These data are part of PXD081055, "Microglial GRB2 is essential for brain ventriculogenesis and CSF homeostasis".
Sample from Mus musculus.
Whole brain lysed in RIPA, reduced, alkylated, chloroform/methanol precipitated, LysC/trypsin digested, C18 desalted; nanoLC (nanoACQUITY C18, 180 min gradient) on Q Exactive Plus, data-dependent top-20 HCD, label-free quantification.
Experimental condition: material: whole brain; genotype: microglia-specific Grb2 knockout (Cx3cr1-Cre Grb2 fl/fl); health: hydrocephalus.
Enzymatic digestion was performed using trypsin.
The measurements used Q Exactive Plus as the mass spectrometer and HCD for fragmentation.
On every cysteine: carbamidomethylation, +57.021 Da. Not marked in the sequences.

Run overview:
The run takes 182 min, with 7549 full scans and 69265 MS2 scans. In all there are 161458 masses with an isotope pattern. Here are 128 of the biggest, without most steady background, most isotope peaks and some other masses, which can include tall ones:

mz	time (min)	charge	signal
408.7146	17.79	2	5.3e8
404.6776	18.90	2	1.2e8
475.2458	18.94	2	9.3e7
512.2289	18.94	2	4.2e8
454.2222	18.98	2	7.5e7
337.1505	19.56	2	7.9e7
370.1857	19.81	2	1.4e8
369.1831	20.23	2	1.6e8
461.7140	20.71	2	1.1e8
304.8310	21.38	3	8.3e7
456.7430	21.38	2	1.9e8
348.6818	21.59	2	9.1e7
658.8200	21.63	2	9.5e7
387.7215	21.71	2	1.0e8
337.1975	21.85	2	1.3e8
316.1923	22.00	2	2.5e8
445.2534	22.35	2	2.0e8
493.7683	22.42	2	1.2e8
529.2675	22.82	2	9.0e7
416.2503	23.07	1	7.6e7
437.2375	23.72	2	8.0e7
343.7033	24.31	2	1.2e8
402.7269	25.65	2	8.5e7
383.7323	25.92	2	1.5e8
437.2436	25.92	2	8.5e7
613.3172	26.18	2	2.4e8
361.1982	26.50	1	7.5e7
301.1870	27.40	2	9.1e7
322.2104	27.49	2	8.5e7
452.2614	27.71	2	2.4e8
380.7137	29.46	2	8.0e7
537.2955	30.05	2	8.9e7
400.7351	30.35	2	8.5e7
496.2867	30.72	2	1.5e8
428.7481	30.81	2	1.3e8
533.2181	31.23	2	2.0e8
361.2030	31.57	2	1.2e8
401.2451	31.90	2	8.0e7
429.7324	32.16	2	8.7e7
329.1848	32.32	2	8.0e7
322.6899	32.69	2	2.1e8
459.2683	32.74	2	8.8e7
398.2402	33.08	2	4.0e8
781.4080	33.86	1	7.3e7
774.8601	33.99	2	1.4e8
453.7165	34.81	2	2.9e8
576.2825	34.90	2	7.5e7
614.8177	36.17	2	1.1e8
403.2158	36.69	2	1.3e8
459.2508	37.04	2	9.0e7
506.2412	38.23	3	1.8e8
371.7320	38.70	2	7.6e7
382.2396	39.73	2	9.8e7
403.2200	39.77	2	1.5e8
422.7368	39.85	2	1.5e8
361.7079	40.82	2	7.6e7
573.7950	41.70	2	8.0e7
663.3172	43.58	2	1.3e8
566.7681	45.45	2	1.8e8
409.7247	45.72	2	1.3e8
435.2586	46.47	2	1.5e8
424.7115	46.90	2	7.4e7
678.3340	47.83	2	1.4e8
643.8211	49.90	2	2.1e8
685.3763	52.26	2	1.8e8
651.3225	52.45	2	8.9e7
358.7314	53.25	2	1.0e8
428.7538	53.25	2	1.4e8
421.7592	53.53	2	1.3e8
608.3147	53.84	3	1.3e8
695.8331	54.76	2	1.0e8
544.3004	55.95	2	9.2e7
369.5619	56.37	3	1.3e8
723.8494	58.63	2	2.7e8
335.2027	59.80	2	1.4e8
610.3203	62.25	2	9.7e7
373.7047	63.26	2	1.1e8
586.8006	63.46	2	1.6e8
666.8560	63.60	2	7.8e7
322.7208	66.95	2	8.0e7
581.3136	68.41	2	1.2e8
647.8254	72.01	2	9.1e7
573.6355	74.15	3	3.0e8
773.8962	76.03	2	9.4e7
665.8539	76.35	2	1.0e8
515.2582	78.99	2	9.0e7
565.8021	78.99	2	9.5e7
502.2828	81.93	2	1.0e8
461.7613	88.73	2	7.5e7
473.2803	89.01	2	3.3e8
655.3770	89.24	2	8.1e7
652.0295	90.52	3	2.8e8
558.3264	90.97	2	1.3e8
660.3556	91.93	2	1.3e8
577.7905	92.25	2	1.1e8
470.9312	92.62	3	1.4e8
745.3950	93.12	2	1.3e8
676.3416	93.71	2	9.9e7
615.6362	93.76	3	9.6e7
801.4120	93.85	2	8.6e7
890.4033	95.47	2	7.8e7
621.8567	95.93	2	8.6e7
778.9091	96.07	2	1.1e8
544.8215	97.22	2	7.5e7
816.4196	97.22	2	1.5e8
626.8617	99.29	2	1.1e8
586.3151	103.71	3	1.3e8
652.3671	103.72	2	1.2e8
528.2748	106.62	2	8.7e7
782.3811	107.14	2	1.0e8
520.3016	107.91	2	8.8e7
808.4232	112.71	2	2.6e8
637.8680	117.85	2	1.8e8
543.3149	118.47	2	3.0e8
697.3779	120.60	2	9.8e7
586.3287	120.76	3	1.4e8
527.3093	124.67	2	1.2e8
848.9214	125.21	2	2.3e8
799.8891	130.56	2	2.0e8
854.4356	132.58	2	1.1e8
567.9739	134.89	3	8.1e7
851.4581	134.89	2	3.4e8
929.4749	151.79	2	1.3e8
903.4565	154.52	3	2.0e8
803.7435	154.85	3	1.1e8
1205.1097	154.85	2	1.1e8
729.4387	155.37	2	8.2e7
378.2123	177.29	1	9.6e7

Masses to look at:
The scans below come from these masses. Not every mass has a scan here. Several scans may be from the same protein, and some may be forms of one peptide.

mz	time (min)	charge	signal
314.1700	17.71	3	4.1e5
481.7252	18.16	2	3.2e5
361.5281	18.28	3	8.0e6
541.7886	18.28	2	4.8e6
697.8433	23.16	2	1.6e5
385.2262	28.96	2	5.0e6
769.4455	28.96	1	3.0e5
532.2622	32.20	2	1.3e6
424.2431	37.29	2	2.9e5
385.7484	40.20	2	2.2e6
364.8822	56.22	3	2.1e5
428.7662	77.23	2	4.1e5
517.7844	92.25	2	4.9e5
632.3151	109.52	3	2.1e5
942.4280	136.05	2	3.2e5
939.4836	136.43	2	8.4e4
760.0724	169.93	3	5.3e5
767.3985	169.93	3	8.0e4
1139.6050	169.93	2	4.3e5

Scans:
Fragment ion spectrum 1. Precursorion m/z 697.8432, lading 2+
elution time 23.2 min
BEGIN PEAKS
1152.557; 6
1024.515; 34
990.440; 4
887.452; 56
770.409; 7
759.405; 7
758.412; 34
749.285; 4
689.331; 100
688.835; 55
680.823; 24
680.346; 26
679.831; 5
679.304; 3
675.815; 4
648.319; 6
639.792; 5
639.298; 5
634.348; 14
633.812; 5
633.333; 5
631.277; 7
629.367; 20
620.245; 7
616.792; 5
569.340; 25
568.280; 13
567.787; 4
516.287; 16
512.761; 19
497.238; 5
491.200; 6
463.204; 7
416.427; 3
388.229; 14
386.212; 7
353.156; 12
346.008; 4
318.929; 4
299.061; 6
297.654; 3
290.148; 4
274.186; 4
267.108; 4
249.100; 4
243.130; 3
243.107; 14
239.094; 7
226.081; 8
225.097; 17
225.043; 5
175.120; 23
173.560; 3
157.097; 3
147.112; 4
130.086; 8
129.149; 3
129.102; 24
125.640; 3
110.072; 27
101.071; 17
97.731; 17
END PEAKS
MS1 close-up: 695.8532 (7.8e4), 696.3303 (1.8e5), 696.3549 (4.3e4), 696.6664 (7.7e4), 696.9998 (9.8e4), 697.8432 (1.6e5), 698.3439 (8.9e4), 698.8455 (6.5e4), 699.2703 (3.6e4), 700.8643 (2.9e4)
Peptide call: QNQHEELQNVR (secure, 99%)
Peak identities:
175.120,y1
274.186,y2
388.229,y3
516.287,y4
629.367,y5
758.412,y6
887.452,y7
1024.515,y8
512.761,y8++
633.812,y10++
243.107,b2
567.787,y9-H2O++
568.280,y9-NH3++
225.097,b2-H2O
226.081,b2-NH3
353.156,b3-H2O
491.200,b4-NH3
620.245,b5-NH3
749.285,b6-NH3
101.071,a1
688.835,prec-H2O++
689.331,prec-NH3++
267.108,internal HE
110.072,imm(H)

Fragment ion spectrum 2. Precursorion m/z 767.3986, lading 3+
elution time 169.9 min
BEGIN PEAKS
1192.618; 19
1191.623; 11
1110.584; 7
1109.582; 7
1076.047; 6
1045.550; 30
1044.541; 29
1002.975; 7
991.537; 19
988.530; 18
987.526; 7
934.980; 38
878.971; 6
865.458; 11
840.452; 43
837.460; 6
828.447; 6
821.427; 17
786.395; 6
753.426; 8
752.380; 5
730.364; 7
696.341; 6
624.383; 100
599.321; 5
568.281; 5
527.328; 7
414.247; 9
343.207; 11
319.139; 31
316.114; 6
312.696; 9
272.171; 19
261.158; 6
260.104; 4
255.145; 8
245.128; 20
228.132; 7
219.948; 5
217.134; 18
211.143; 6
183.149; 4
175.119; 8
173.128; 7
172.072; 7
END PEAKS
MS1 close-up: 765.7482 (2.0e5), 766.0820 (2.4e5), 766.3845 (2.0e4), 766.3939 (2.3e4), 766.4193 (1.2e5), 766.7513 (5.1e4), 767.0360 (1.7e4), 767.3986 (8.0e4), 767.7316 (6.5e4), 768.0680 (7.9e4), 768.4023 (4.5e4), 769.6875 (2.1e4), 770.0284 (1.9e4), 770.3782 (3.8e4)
Peptide call: none found

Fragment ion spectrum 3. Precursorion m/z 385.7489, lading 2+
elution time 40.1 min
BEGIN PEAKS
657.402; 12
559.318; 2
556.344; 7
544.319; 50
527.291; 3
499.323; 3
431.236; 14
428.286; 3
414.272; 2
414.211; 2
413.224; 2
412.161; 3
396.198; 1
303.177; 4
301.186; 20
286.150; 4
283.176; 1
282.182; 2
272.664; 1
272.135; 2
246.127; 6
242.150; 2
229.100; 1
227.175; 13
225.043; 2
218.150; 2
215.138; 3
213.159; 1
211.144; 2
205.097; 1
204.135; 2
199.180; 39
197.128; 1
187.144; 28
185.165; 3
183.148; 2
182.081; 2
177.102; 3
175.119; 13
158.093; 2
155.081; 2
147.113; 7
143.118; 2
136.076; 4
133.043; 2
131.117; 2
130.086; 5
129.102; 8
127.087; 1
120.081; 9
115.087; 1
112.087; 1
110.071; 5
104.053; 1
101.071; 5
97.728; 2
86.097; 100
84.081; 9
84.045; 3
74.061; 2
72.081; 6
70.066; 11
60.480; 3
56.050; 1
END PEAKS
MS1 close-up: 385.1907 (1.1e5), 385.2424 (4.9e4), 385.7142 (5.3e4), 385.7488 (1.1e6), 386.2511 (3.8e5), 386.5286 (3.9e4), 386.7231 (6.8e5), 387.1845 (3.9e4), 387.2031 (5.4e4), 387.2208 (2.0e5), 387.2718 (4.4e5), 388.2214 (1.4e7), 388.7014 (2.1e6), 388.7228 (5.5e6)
Peptide call: LLRSPGK (favoured, 70%); or LILAANR (outside chance, 15%)
The fragments do not clearly separate these candidates.
Peak identities (top candidate):
147.113,y1
204.135,y2
301.186,y3
544.319,y5
272.664,y5++
657.402,y6
227.175,b2
129.102,y1-H2O
130.086,y1-NH3
283.176,y3-H2O
527.291,y5-NH3
199.180,a2
127.087,internal PG-CO
155.081,internal PG
70.066,imm(P)
84.081,imm(K-NH3)
86.097,imm(L/I)
112.087,imm(R-NH3)

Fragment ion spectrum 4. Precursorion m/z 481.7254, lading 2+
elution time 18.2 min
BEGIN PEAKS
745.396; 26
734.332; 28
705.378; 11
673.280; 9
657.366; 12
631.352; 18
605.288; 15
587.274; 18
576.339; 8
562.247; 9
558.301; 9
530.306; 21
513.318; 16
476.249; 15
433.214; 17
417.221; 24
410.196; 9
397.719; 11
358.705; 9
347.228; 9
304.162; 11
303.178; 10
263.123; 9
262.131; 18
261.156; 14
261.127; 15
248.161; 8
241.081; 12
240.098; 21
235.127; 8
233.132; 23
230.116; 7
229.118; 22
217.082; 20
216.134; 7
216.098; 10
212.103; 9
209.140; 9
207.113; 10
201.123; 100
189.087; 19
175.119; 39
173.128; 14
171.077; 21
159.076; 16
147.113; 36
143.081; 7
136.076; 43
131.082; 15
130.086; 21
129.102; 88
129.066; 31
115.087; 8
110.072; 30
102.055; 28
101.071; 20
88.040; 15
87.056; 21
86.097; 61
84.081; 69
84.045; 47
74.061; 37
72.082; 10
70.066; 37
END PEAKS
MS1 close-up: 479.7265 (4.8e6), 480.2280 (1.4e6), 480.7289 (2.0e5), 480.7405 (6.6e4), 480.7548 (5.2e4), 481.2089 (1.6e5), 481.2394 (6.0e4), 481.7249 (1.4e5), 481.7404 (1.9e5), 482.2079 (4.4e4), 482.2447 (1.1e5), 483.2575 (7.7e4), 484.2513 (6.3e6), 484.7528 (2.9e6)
Peptide call: DLEESQGGK (secure, 99%)
Peak identities:
147.113,y1
261.156,y3
476.249,y5
605.288,y6
734.332,y7
229.118,b2
129.102,y1-H2O
130.086,y1-NH3
230.116,y5-NH3++
587.274,y6-H2O
88.040,a1
201.123,a2
84.045,imm(E-H2O)
84.081,imm(K-NH3)
86.097,imm(L/I)
101.071,imm(Q)
102.055,imm(E)

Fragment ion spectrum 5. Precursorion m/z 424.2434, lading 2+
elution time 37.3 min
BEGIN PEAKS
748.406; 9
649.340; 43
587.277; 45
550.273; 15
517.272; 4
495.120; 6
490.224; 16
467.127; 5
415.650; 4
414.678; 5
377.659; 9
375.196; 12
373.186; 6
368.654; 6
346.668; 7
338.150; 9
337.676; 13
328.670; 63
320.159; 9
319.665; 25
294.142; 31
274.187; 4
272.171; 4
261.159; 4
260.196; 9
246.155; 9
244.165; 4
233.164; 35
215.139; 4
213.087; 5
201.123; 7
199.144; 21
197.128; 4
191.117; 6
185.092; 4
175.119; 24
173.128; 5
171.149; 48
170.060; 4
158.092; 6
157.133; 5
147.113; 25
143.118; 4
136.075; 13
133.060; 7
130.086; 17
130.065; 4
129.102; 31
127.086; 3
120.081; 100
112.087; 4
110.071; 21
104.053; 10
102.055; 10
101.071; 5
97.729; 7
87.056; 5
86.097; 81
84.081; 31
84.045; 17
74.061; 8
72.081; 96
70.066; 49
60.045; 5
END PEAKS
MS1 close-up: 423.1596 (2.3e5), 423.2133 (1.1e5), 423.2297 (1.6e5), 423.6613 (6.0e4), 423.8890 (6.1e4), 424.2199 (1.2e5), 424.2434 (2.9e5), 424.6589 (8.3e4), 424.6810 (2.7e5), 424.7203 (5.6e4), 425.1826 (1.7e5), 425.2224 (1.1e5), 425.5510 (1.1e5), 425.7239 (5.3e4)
Peptide call: VVVNNFR (probable, 95%)
Peak identities:
175.119,y1
550.273,y4
649.340,y5
748.406,y6
199.144,b2
158.092,y1-NH3
171.149,a2
72.081,imm(V)
87.056,imm(N)
112.087,imm(R-NH3)
120.081,imm(F)

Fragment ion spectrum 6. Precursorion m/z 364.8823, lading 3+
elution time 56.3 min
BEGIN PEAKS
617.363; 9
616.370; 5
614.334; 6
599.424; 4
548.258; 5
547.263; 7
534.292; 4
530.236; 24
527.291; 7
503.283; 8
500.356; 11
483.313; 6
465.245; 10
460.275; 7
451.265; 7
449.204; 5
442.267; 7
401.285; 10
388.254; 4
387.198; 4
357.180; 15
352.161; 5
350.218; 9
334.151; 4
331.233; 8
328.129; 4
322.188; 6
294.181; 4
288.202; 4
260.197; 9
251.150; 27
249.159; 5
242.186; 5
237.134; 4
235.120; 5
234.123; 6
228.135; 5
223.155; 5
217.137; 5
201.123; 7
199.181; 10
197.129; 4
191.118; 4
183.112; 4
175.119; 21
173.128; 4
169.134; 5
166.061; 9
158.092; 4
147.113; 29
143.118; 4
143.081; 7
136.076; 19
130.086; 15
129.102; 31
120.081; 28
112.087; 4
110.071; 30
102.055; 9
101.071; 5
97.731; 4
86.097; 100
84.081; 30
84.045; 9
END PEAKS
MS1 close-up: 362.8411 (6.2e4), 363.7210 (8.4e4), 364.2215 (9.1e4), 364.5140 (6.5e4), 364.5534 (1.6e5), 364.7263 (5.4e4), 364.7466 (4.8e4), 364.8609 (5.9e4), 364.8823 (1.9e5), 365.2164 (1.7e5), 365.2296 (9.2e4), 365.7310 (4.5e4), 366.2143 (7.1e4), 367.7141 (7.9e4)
Peptide call: LKYEVEALK (secure, 99%)
Peak identities:
147.113,y1
260.197,y2
331.233,y3
460.275,y4
242.186,b2
534.292,b4
129.102,y1-H2O
130.086,y1-NH3
442.267,y4-H2O
84.045,imm(E-H2O)
84.081,imm(K-NH3)
86.097,imm(L/I)
102.055,imm(E)
136.076,imm(Y)

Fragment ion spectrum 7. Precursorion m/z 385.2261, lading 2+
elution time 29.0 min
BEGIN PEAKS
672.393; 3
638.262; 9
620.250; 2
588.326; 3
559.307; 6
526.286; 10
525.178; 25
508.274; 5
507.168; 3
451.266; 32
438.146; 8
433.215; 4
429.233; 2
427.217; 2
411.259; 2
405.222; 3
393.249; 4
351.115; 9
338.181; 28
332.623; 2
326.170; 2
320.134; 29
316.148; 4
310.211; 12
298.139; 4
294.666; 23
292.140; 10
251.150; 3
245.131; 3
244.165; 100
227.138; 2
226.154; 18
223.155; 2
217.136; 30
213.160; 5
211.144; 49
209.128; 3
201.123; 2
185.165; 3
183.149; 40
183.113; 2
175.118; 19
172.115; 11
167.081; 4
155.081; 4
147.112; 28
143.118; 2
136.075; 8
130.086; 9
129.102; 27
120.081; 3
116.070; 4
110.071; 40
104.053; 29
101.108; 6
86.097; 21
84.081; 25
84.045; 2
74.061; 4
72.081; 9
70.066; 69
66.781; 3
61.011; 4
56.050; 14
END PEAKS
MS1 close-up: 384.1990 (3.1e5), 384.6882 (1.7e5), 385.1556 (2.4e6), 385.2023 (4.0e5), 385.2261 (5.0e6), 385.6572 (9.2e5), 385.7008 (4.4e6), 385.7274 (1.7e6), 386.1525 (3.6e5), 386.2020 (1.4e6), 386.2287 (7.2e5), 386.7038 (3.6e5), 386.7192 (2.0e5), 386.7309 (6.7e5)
Peptide call: PLVTDPK (probable, 85%)
Peak identities:
147.112,y1
244.165,y2
559.307,y5
672.393,y6
211.144,b2
310.211,b3
411.259,b4
526.286,b5
129.102,y1-H2O
130.086,y1-NH3
226.154,y2-H2O
227.138,y2-NH3
393.249,b4-H2O
508.274,b5-H2O
183.149,a2
183.113,internal VT-H2O
185.165,internal LV-CO
201.123,internal VT
213.160,internal LV
298.139,internal VTD-H2O
316.148,internal VTD
429.233,internal LVTD
70.066,imm(P)
72.081,imm(V)
74.061,imm(T)
84.081,imm(K-NH3)
86.097,imm(L/I)
101.108,imm(K)

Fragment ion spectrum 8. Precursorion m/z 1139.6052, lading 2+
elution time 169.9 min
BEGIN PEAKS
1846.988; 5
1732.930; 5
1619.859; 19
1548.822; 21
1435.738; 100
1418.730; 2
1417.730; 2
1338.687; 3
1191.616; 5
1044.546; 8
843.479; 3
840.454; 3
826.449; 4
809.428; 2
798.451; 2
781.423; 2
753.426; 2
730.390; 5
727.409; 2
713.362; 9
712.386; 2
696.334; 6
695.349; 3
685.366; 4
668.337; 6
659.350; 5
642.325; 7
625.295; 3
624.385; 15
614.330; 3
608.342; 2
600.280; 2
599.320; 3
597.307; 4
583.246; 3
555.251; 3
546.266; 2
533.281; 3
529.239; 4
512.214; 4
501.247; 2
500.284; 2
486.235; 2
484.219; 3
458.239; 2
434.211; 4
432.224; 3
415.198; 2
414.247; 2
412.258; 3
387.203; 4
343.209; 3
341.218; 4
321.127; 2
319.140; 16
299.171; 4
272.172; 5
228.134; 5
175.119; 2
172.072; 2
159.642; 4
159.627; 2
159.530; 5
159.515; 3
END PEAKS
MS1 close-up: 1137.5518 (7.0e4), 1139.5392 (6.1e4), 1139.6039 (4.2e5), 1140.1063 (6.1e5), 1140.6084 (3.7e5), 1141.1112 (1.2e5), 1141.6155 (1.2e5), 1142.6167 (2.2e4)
Peptide call: NGFLNLALPFFGFSEPLAAPR (secure, 99%)
Peak identities:
175.119,y1
272.172,y2
343.209,y3
414.247,y4
624.385,y6
753.426,y7
840.454,y8
1044.546,y10
1191.616,y11
1338.687,y12
1435.738,y13
1548.822,y14
1619.859,y15
1732.930,y16
1846.988,y17
172.072,b2
319.140,b3
432.224,b4
546.266,b5
659.350,b6
730.390,b7
843.479,b8
1417.730,y13-H2O
415.198,b4-NH3
529.239,b5-NH3
642.325,b6-NH3
713.362,b7-NH3
826.449,b8-NH3
228.134,internal LN
299.171,internal NLA
341.218,internal LNL
412.258,internal LNLA
1418.730,y13-H2O isotope

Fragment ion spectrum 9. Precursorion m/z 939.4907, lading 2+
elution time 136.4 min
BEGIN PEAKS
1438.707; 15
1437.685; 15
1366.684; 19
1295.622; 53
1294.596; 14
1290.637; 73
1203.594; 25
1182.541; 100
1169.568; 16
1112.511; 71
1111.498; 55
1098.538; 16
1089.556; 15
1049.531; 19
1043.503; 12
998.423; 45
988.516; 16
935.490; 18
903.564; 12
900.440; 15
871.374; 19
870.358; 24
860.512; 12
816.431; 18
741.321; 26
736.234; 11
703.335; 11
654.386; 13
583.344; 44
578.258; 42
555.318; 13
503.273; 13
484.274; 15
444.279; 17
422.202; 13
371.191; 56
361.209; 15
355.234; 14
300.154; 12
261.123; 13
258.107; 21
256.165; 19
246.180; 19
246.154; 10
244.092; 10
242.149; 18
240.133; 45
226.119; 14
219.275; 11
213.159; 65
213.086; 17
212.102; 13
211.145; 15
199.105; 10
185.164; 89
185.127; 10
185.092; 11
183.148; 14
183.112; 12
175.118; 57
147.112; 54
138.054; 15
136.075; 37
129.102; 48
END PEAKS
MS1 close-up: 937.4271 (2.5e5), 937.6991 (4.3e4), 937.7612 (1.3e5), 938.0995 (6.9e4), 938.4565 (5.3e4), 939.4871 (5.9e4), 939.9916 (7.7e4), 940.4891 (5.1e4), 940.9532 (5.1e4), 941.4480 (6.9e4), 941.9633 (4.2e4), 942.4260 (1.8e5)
Peptide call: LVLDAALALQEYGCDVK (secure, 99%)
Peak identities:
147.112,y1
246.180,y2
361.209,y3
578.258,y5
741.321,y6
870.358,y7
998.423,y8
1111.498,y9
1182.541,y10
1295.622,y11
1437.685,y13
213.159,b2
583.344,b6
129.102,y1-H2O
185.164,a2
185.127,internal AL
242.149,internal LQ
256.165,internal AAL
258.107,internal QE
300.154,internal LDA
371.191,internal LQE
136.075,imm(Y)
1112.511,y9 isotope

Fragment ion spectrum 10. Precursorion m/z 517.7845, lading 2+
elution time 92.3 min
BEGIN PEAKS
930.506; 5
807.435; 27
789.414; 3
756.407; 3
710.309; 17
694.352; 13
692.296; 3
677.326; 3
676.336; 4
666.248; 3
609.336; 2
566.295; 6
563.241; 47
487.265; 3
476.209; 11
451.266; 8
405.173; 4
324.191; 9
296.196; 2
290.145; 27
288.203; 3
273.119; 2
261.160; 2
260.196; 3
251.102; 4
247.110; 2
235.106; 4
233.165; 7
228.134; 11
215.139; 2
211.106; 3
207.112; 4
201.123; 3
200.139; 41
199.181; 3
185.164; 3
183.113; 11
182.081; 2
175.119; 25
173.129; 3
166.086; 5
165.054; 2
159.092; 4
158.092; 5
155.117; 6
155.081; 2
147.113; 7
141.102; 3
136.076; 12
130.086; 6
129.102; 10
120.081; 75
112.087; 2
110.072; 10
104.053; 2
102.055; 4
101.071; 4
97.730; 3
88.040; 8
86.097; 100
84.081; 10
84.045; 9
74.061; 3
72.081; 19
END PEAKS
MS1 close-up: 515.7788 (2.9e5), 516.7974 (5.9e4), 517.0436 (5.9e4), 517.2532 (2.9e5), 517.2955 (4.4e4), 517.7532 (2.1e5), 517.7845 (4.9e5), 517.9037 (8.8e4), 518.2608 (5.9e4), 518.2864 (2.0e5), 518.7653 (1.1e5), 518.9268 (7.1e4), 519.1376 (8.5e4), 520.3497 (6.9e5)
Peptide call: NIIQDYIR (secure, 99%)
Peak identities:
175.119,y1
288.203,y2
451.266,y3
566.295,y4
694.352,y5
807.435,y6
228.134,b2
158.092,y1-NH3
676.336,y5-H2O
677.326,y5-NH3
211.106,b2-NH3
324.191,b3-NH3
200.139,a2
84.045,imm(Q-NH3)
86.097,imm(L/I)
88.040,imm(D)
101.071,imm(Q)
112.087,imm(R-NH3)
136.076,imm(Y)

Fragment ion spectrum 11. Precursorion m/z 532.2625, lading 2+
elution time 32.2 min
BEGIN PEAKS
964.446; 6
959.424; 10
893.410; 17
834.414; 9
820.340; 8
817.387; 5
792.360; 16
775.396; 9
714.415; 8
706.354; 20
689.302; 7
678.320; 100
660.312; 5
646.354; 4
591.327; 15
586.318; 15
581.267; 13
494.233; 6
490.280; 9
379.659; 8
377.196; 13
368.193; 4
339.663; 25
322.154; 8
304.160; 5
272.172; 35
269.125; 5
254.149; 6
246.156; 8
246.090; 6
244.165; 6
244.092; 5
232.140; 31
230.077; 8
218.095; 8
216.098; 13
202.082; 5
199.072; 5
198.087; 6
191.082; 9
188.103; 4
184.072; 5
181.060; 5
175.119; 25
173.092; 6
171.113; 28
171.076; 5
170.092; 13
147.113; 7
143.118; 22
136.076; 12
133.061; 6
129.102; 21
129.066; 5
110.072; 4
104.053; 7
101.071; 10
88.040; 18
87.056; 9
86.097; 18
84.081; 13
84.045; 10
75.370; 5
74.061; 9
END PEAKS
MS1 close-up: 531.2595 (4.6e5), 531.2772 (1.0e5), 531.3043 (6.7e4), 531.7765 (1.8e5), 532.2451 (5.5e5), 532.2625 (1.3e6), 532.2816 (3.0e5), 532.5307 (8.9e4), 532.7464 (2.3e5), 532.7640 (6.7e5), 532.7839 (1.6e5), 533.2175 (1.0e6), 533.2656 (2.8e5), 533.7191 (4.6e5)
Peptide call: VATNPSFDGR (secure, 99%)
Peak identities:
175.119,y1
232.140,y2
494.233,y4
581.267,y5
678.320,y6
339.663,y6++
792.360,y7
893.410,y8
964.446,y9
171.113,b2
660.312,y6-H2O
254.149,b3-H2O
368.193,b4-H2O
143.118,a2
244.165,a3
173.092,internal AT
188.103,internal TN-CO
198.087,internal TN-H2O
216.098,internal TN
74.061,imm(T)
87.056,imm(N)
88.040,imm(D)

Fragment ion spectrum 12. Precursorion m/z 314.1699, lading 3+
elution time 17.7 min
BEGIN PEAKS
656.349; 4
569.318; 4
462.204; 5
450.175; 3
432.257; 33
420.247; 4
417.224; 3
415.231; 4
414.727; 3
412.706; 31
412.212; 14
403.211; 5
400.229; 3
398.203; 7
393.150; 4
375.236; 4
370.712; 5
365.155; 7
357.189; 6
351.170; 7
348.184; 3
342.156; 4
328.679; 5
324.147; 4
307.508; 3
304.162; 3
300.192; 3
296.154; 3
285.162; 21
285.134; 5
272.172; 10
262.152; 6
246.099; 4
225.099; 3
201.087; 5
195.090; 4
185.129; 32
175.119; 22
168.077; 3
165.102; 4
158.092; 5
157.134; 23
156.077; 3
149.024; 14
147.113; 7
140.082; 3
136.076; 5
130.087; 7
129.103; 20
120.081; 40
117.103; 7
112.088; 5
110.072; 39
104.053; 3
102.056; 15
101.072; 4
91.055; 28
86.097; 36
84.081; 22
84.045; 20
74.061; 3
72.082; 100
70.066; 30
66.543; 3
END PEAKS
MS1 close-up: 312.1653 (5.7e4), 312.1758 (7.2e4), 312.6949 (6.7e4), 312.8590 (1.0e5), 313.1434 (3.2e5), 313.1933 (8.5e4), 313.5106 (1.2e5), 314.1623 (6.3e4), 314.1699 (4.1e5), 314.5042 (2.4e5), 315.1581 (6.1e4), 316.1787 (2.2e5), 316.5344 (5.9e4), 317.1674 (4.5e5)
Peptide call: VQGSHGLSR (secure, 99%)
Peak identities:
175.119,y1
262.152,y2
375.236,y3
432.257,y4
569.318,y5
285.162,y5++
656.349,y6
328.679,y6++
357.189,y7++
158.092,y1-NH3
415.231,y4-NH3
348.184,y7-H2O++
412.212,y8-H2O++
412.706,y8-NH3++
195.090,internal HG
225.099,internal SH
72.082,imm(V)
84.045,imm(Q-NH3)
86.097,imm(L/I)
101.072,imm(Q)
110.072,imm(H)
112.088,imm(R-NH3)

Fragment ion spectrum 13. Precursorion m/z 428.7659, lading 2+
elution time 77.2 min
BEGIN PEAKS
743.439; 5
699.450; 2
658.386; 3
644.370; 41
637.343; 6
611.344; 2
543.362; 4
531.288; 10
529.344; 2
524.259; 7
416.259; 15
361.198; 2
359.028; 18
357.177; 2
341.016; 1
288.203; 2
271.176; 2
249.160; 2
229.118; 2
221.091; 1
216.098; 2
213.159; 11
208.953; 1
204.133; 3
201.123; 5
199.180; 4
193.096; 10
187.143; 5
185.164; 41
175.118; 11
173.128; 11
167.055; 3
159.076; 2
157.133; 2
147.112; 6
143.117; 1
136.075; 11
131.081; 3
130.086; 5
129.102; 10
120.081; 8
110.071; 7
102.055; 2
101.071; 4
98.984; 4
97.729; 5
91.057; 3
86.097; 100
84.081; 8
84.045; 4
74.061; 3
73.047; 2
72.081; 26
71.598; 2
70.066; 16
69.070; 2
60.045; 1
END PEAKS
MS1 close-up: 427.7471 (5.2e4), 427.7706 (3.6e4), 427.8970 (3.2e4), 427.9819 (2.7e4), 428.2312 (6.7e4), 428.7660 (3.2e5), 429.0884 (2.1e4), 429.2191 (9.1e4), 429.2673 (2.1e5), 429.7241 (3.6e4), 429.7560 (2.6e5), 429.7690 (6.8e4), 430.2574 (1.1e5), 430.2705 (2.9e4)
Peptide call: LVLDQLR (secure, 99%)
Peak identities:
175.118,y1
288.203,y2
416.259,y3
531.288,y4
644.370,y5
743.439,y6
213.159,b2
271.176,y2-NH3
185.164,a2
201.123,internal LD-CO
229.118,internal LD
357.177,internal LDQ
72.081,imm(V)
84.045,imm(Q-NH3)
86.097,imm(L/I)
101.071,imm(Q)

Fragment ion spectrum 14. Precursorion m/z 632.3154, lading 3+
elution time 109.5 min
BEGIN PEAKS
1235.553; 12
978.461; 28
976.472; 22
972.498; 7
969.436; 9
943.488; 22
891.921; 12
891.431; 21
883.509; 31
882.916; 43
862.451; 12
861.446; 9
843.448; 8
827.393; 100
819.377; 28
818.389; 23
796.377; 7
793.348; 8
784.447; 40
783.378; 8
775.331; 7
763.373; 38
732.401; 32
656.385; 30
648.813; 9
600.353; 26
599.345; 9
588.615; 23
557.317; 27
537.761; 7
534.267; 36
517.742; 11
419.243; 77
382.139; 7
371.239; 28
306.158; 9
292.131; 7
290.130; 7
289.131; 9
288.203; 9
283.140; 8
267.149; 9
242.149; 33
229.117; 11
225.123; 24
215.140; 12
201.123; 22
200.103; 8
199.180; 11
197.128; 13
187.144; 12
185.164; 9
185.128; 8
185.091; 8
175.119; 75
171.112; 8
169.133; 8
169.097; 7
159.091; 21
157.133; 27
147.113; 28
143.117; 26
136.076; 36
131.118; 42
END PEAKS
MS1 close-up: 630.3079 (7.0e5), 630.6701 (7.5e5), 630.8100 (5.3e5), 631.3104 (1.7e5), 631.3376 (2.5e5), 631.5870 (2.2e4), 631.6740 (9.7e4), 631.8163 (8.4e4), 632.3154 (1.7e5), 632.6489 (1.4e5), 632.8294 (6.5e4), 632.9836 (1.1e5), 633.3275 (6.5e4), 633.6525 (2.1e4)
Peptide call: LQQTQAQVDEVVDIMR, carrying a sodium ion in place of a proton (+21.982 Da) at an undetermined site (probable, 90%)
Peak identities:
175.119,y1
306.158,y2
419.243,y3
534.267,y4
732.401,y6
861.446,y7
648.813,y11++
763.373,y13++
827.393,y14++
891.431,y15++
242.149,b2
289.131,y2-NH3
843.448,y7-H2O
818.389,y14-H2O++
882.916,y15-NH3++
225.123,b2-NH3
200.103,internal QA
201.123,internal EV-CO
229.117,internal EV

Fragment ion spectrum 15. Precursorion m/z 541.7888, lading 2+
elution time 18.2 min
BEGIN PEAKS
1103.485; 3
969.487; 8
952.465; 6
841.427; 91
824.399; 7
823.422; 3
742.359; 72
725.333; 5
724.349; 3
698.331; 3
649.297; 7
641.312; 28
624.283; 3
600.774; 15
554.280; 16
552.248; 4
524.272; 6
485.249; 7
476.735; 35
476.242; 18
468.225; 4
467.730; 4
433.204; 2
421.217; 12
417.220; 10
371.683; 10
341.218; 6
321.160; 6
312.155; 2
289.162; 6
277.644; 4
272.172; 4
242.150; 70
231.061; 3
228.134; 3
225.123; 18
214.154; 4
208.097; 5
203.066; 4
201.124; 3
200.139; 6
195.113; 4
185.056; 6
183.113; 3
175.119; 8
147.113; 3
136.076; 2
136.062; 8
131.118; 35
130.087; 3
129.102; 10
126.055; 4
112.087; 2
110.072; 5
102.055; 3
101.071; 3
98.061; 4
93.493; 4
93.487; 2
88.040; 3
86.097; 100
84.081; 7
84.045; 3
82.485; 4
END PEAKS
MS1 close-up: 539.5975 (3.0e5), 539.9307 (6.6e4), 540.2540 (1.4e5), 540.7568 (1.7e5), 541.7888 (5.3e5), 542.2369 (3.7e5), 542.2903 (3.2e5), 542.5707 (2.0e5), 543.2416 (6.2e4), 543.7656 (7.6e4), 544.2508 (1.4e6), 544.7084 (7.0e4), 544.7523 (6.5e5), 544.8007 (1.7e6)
Peptide call: IQVTSHQNR (secure, 99%)
Peak identities:
175.119,y1
289.162,y2
417.220,y3
554.280,y4
277.644,y4++
641.312,y5
321.160,y5++
742.359,y6
371.683,y6++
841.427,y7
421.217,y7++
969.487,y8
485.249,y8++
242.150,b2
341.218,b3
624.283,y5-NH3
312.155,y5-H2O++
724.349,y6-H2O
725.333,y6-NH3
823.422,y7-H2O
824.399,y7-NH3
952.465,y8-NH3
476.242,y8-H2O++
476.735,y8-NH3++
225.123,b2-NH3
214.154,a2
183.113,internal VT-H2O
200.139,internal QV-CO
201.124,internal VT
228.134,internal QV
84.045,imm(Q-NH3)
86.097,imm(L/I)
101.071,imm(Q)
110.072,imm(H)
112.087,imm(R-NH3)

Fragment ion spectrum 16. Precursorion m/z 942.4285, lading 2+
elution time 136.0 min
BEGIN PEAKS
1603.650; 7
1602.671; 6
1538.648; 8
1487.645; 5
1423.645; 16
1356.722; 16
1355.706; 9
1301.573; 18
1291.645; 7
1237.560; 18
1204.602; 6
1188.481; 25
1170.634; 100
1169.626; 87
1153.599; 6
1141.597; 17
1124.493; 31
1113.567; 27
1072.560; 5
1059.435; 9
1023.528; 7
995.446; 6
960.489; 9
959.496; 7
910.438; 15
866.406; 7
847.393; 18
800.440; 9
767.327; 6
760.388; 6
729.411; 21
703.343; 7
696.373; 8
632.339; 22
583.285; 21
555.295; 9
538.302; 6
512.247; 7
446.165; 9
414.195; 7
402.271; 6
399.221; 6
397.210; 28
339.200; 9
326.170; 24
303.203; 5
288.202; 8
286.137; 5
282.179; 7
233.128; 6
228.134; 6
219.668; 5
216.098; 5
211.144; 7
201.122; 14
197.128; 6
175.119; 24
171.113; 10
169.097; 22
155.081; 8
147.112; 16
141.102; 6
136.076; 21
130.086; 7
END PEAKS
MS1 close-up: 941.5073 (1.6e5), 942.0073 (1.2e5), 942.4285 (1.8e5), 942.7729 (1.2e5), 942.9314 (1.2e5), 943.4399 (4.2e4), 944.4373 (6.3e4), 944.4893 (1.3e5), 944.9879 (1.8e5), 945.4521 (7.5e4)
Peptide call: APIDWIEEYTTGM[+15.9949]ADR (secure, 99%)
Peak identities:
175.119,y1
767.327,y7
1059.435,y9
1188.481,y10
1301.573,y11
1487.645,y12
1602.671,y13
169.097,b2
282.179,b3
397.210,b4
583.285,b5
696.373,b6
995.446,y9-CH4SO
1237.560,y11-CH4SO
1423.645,y12-CH4SO
141.102,a2
555.295,a5
326.170,internal PID
512.247,internal PIDW
136.076,imm(Y)
Probably mixed in: LGLDGASVPLGAAQWGELK [z=2] - y1 147.112, b2 171.113, b4 399.221, y5 632.339, y9 959.496, y11 1169.626

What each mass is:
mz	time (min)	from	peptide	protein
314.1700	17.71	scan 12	VQGSHGLSR	Tecpr1
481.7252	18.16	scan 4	DLEESQGGK	Kazn
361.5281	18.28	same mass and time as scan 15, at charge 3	IQVTSHQNR	Uba1
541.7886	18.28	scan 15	IQVTSHQNR	Uba1
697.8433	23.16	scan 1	QNQHEELQNVR	Atl2
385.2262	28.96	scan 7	PLVTDPK	-
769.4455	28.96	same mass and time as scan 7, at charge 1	PLVTDPK	-
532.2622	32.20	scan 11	VATNPSFDGR	Atl2
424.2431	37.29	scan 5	VVVNNFR	Magee1
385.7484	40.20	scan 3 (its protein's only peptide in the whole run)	LLRSPGK (uncertain)	C2cd4a, if the peptide is right (rests on one peptide)
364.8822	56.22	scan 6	LKYEVEALK	Ndel1
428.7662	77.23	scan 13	LVLDQLR	Myh10 (or a close relative)
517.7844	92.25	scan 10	NIIQDYIR	Rasgrf1
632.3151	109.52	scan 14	LQQTQAQVDEVVDIMR with a sodium ion in place of a proton (+21.982 Da) (unlocalised)	Vamp2
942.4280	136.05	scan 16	APIDWIEEYTTGM[+15.9949]ADR	Alg2
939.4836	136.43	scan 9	LVLDAALALQEYGCDVK	Alg2
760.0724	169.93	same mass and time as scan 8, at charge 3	NGFLNLALPFFGFSEPLAAPR	Uba1
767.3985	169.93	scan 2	unassigned	-
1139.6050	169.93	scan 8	NGFLNLALPFFGFSEPLAAPR	Uba1

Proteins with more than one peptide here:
- Scans 1 and 11: 2 peptides of Atlastin-2 (Atl2, Q6PA06). These scans cover residues 271-281 and 303-312 of its 583 residues.
- Scans 8 and 15: 2 peptides of Ubiquitin-like modifier-activating enzyme 1 (Uba1, Q02053). These scans cover residues 543-551 and 924-944 of its 1058 residues.
- Scans 9 and 16: 2 peptides of Alpha-1,3/1,6-mannosyltransferase ALG2 (Alg2, Q9DBE8). These scans cover residues 32-48 and 157-172 of its 415 residues.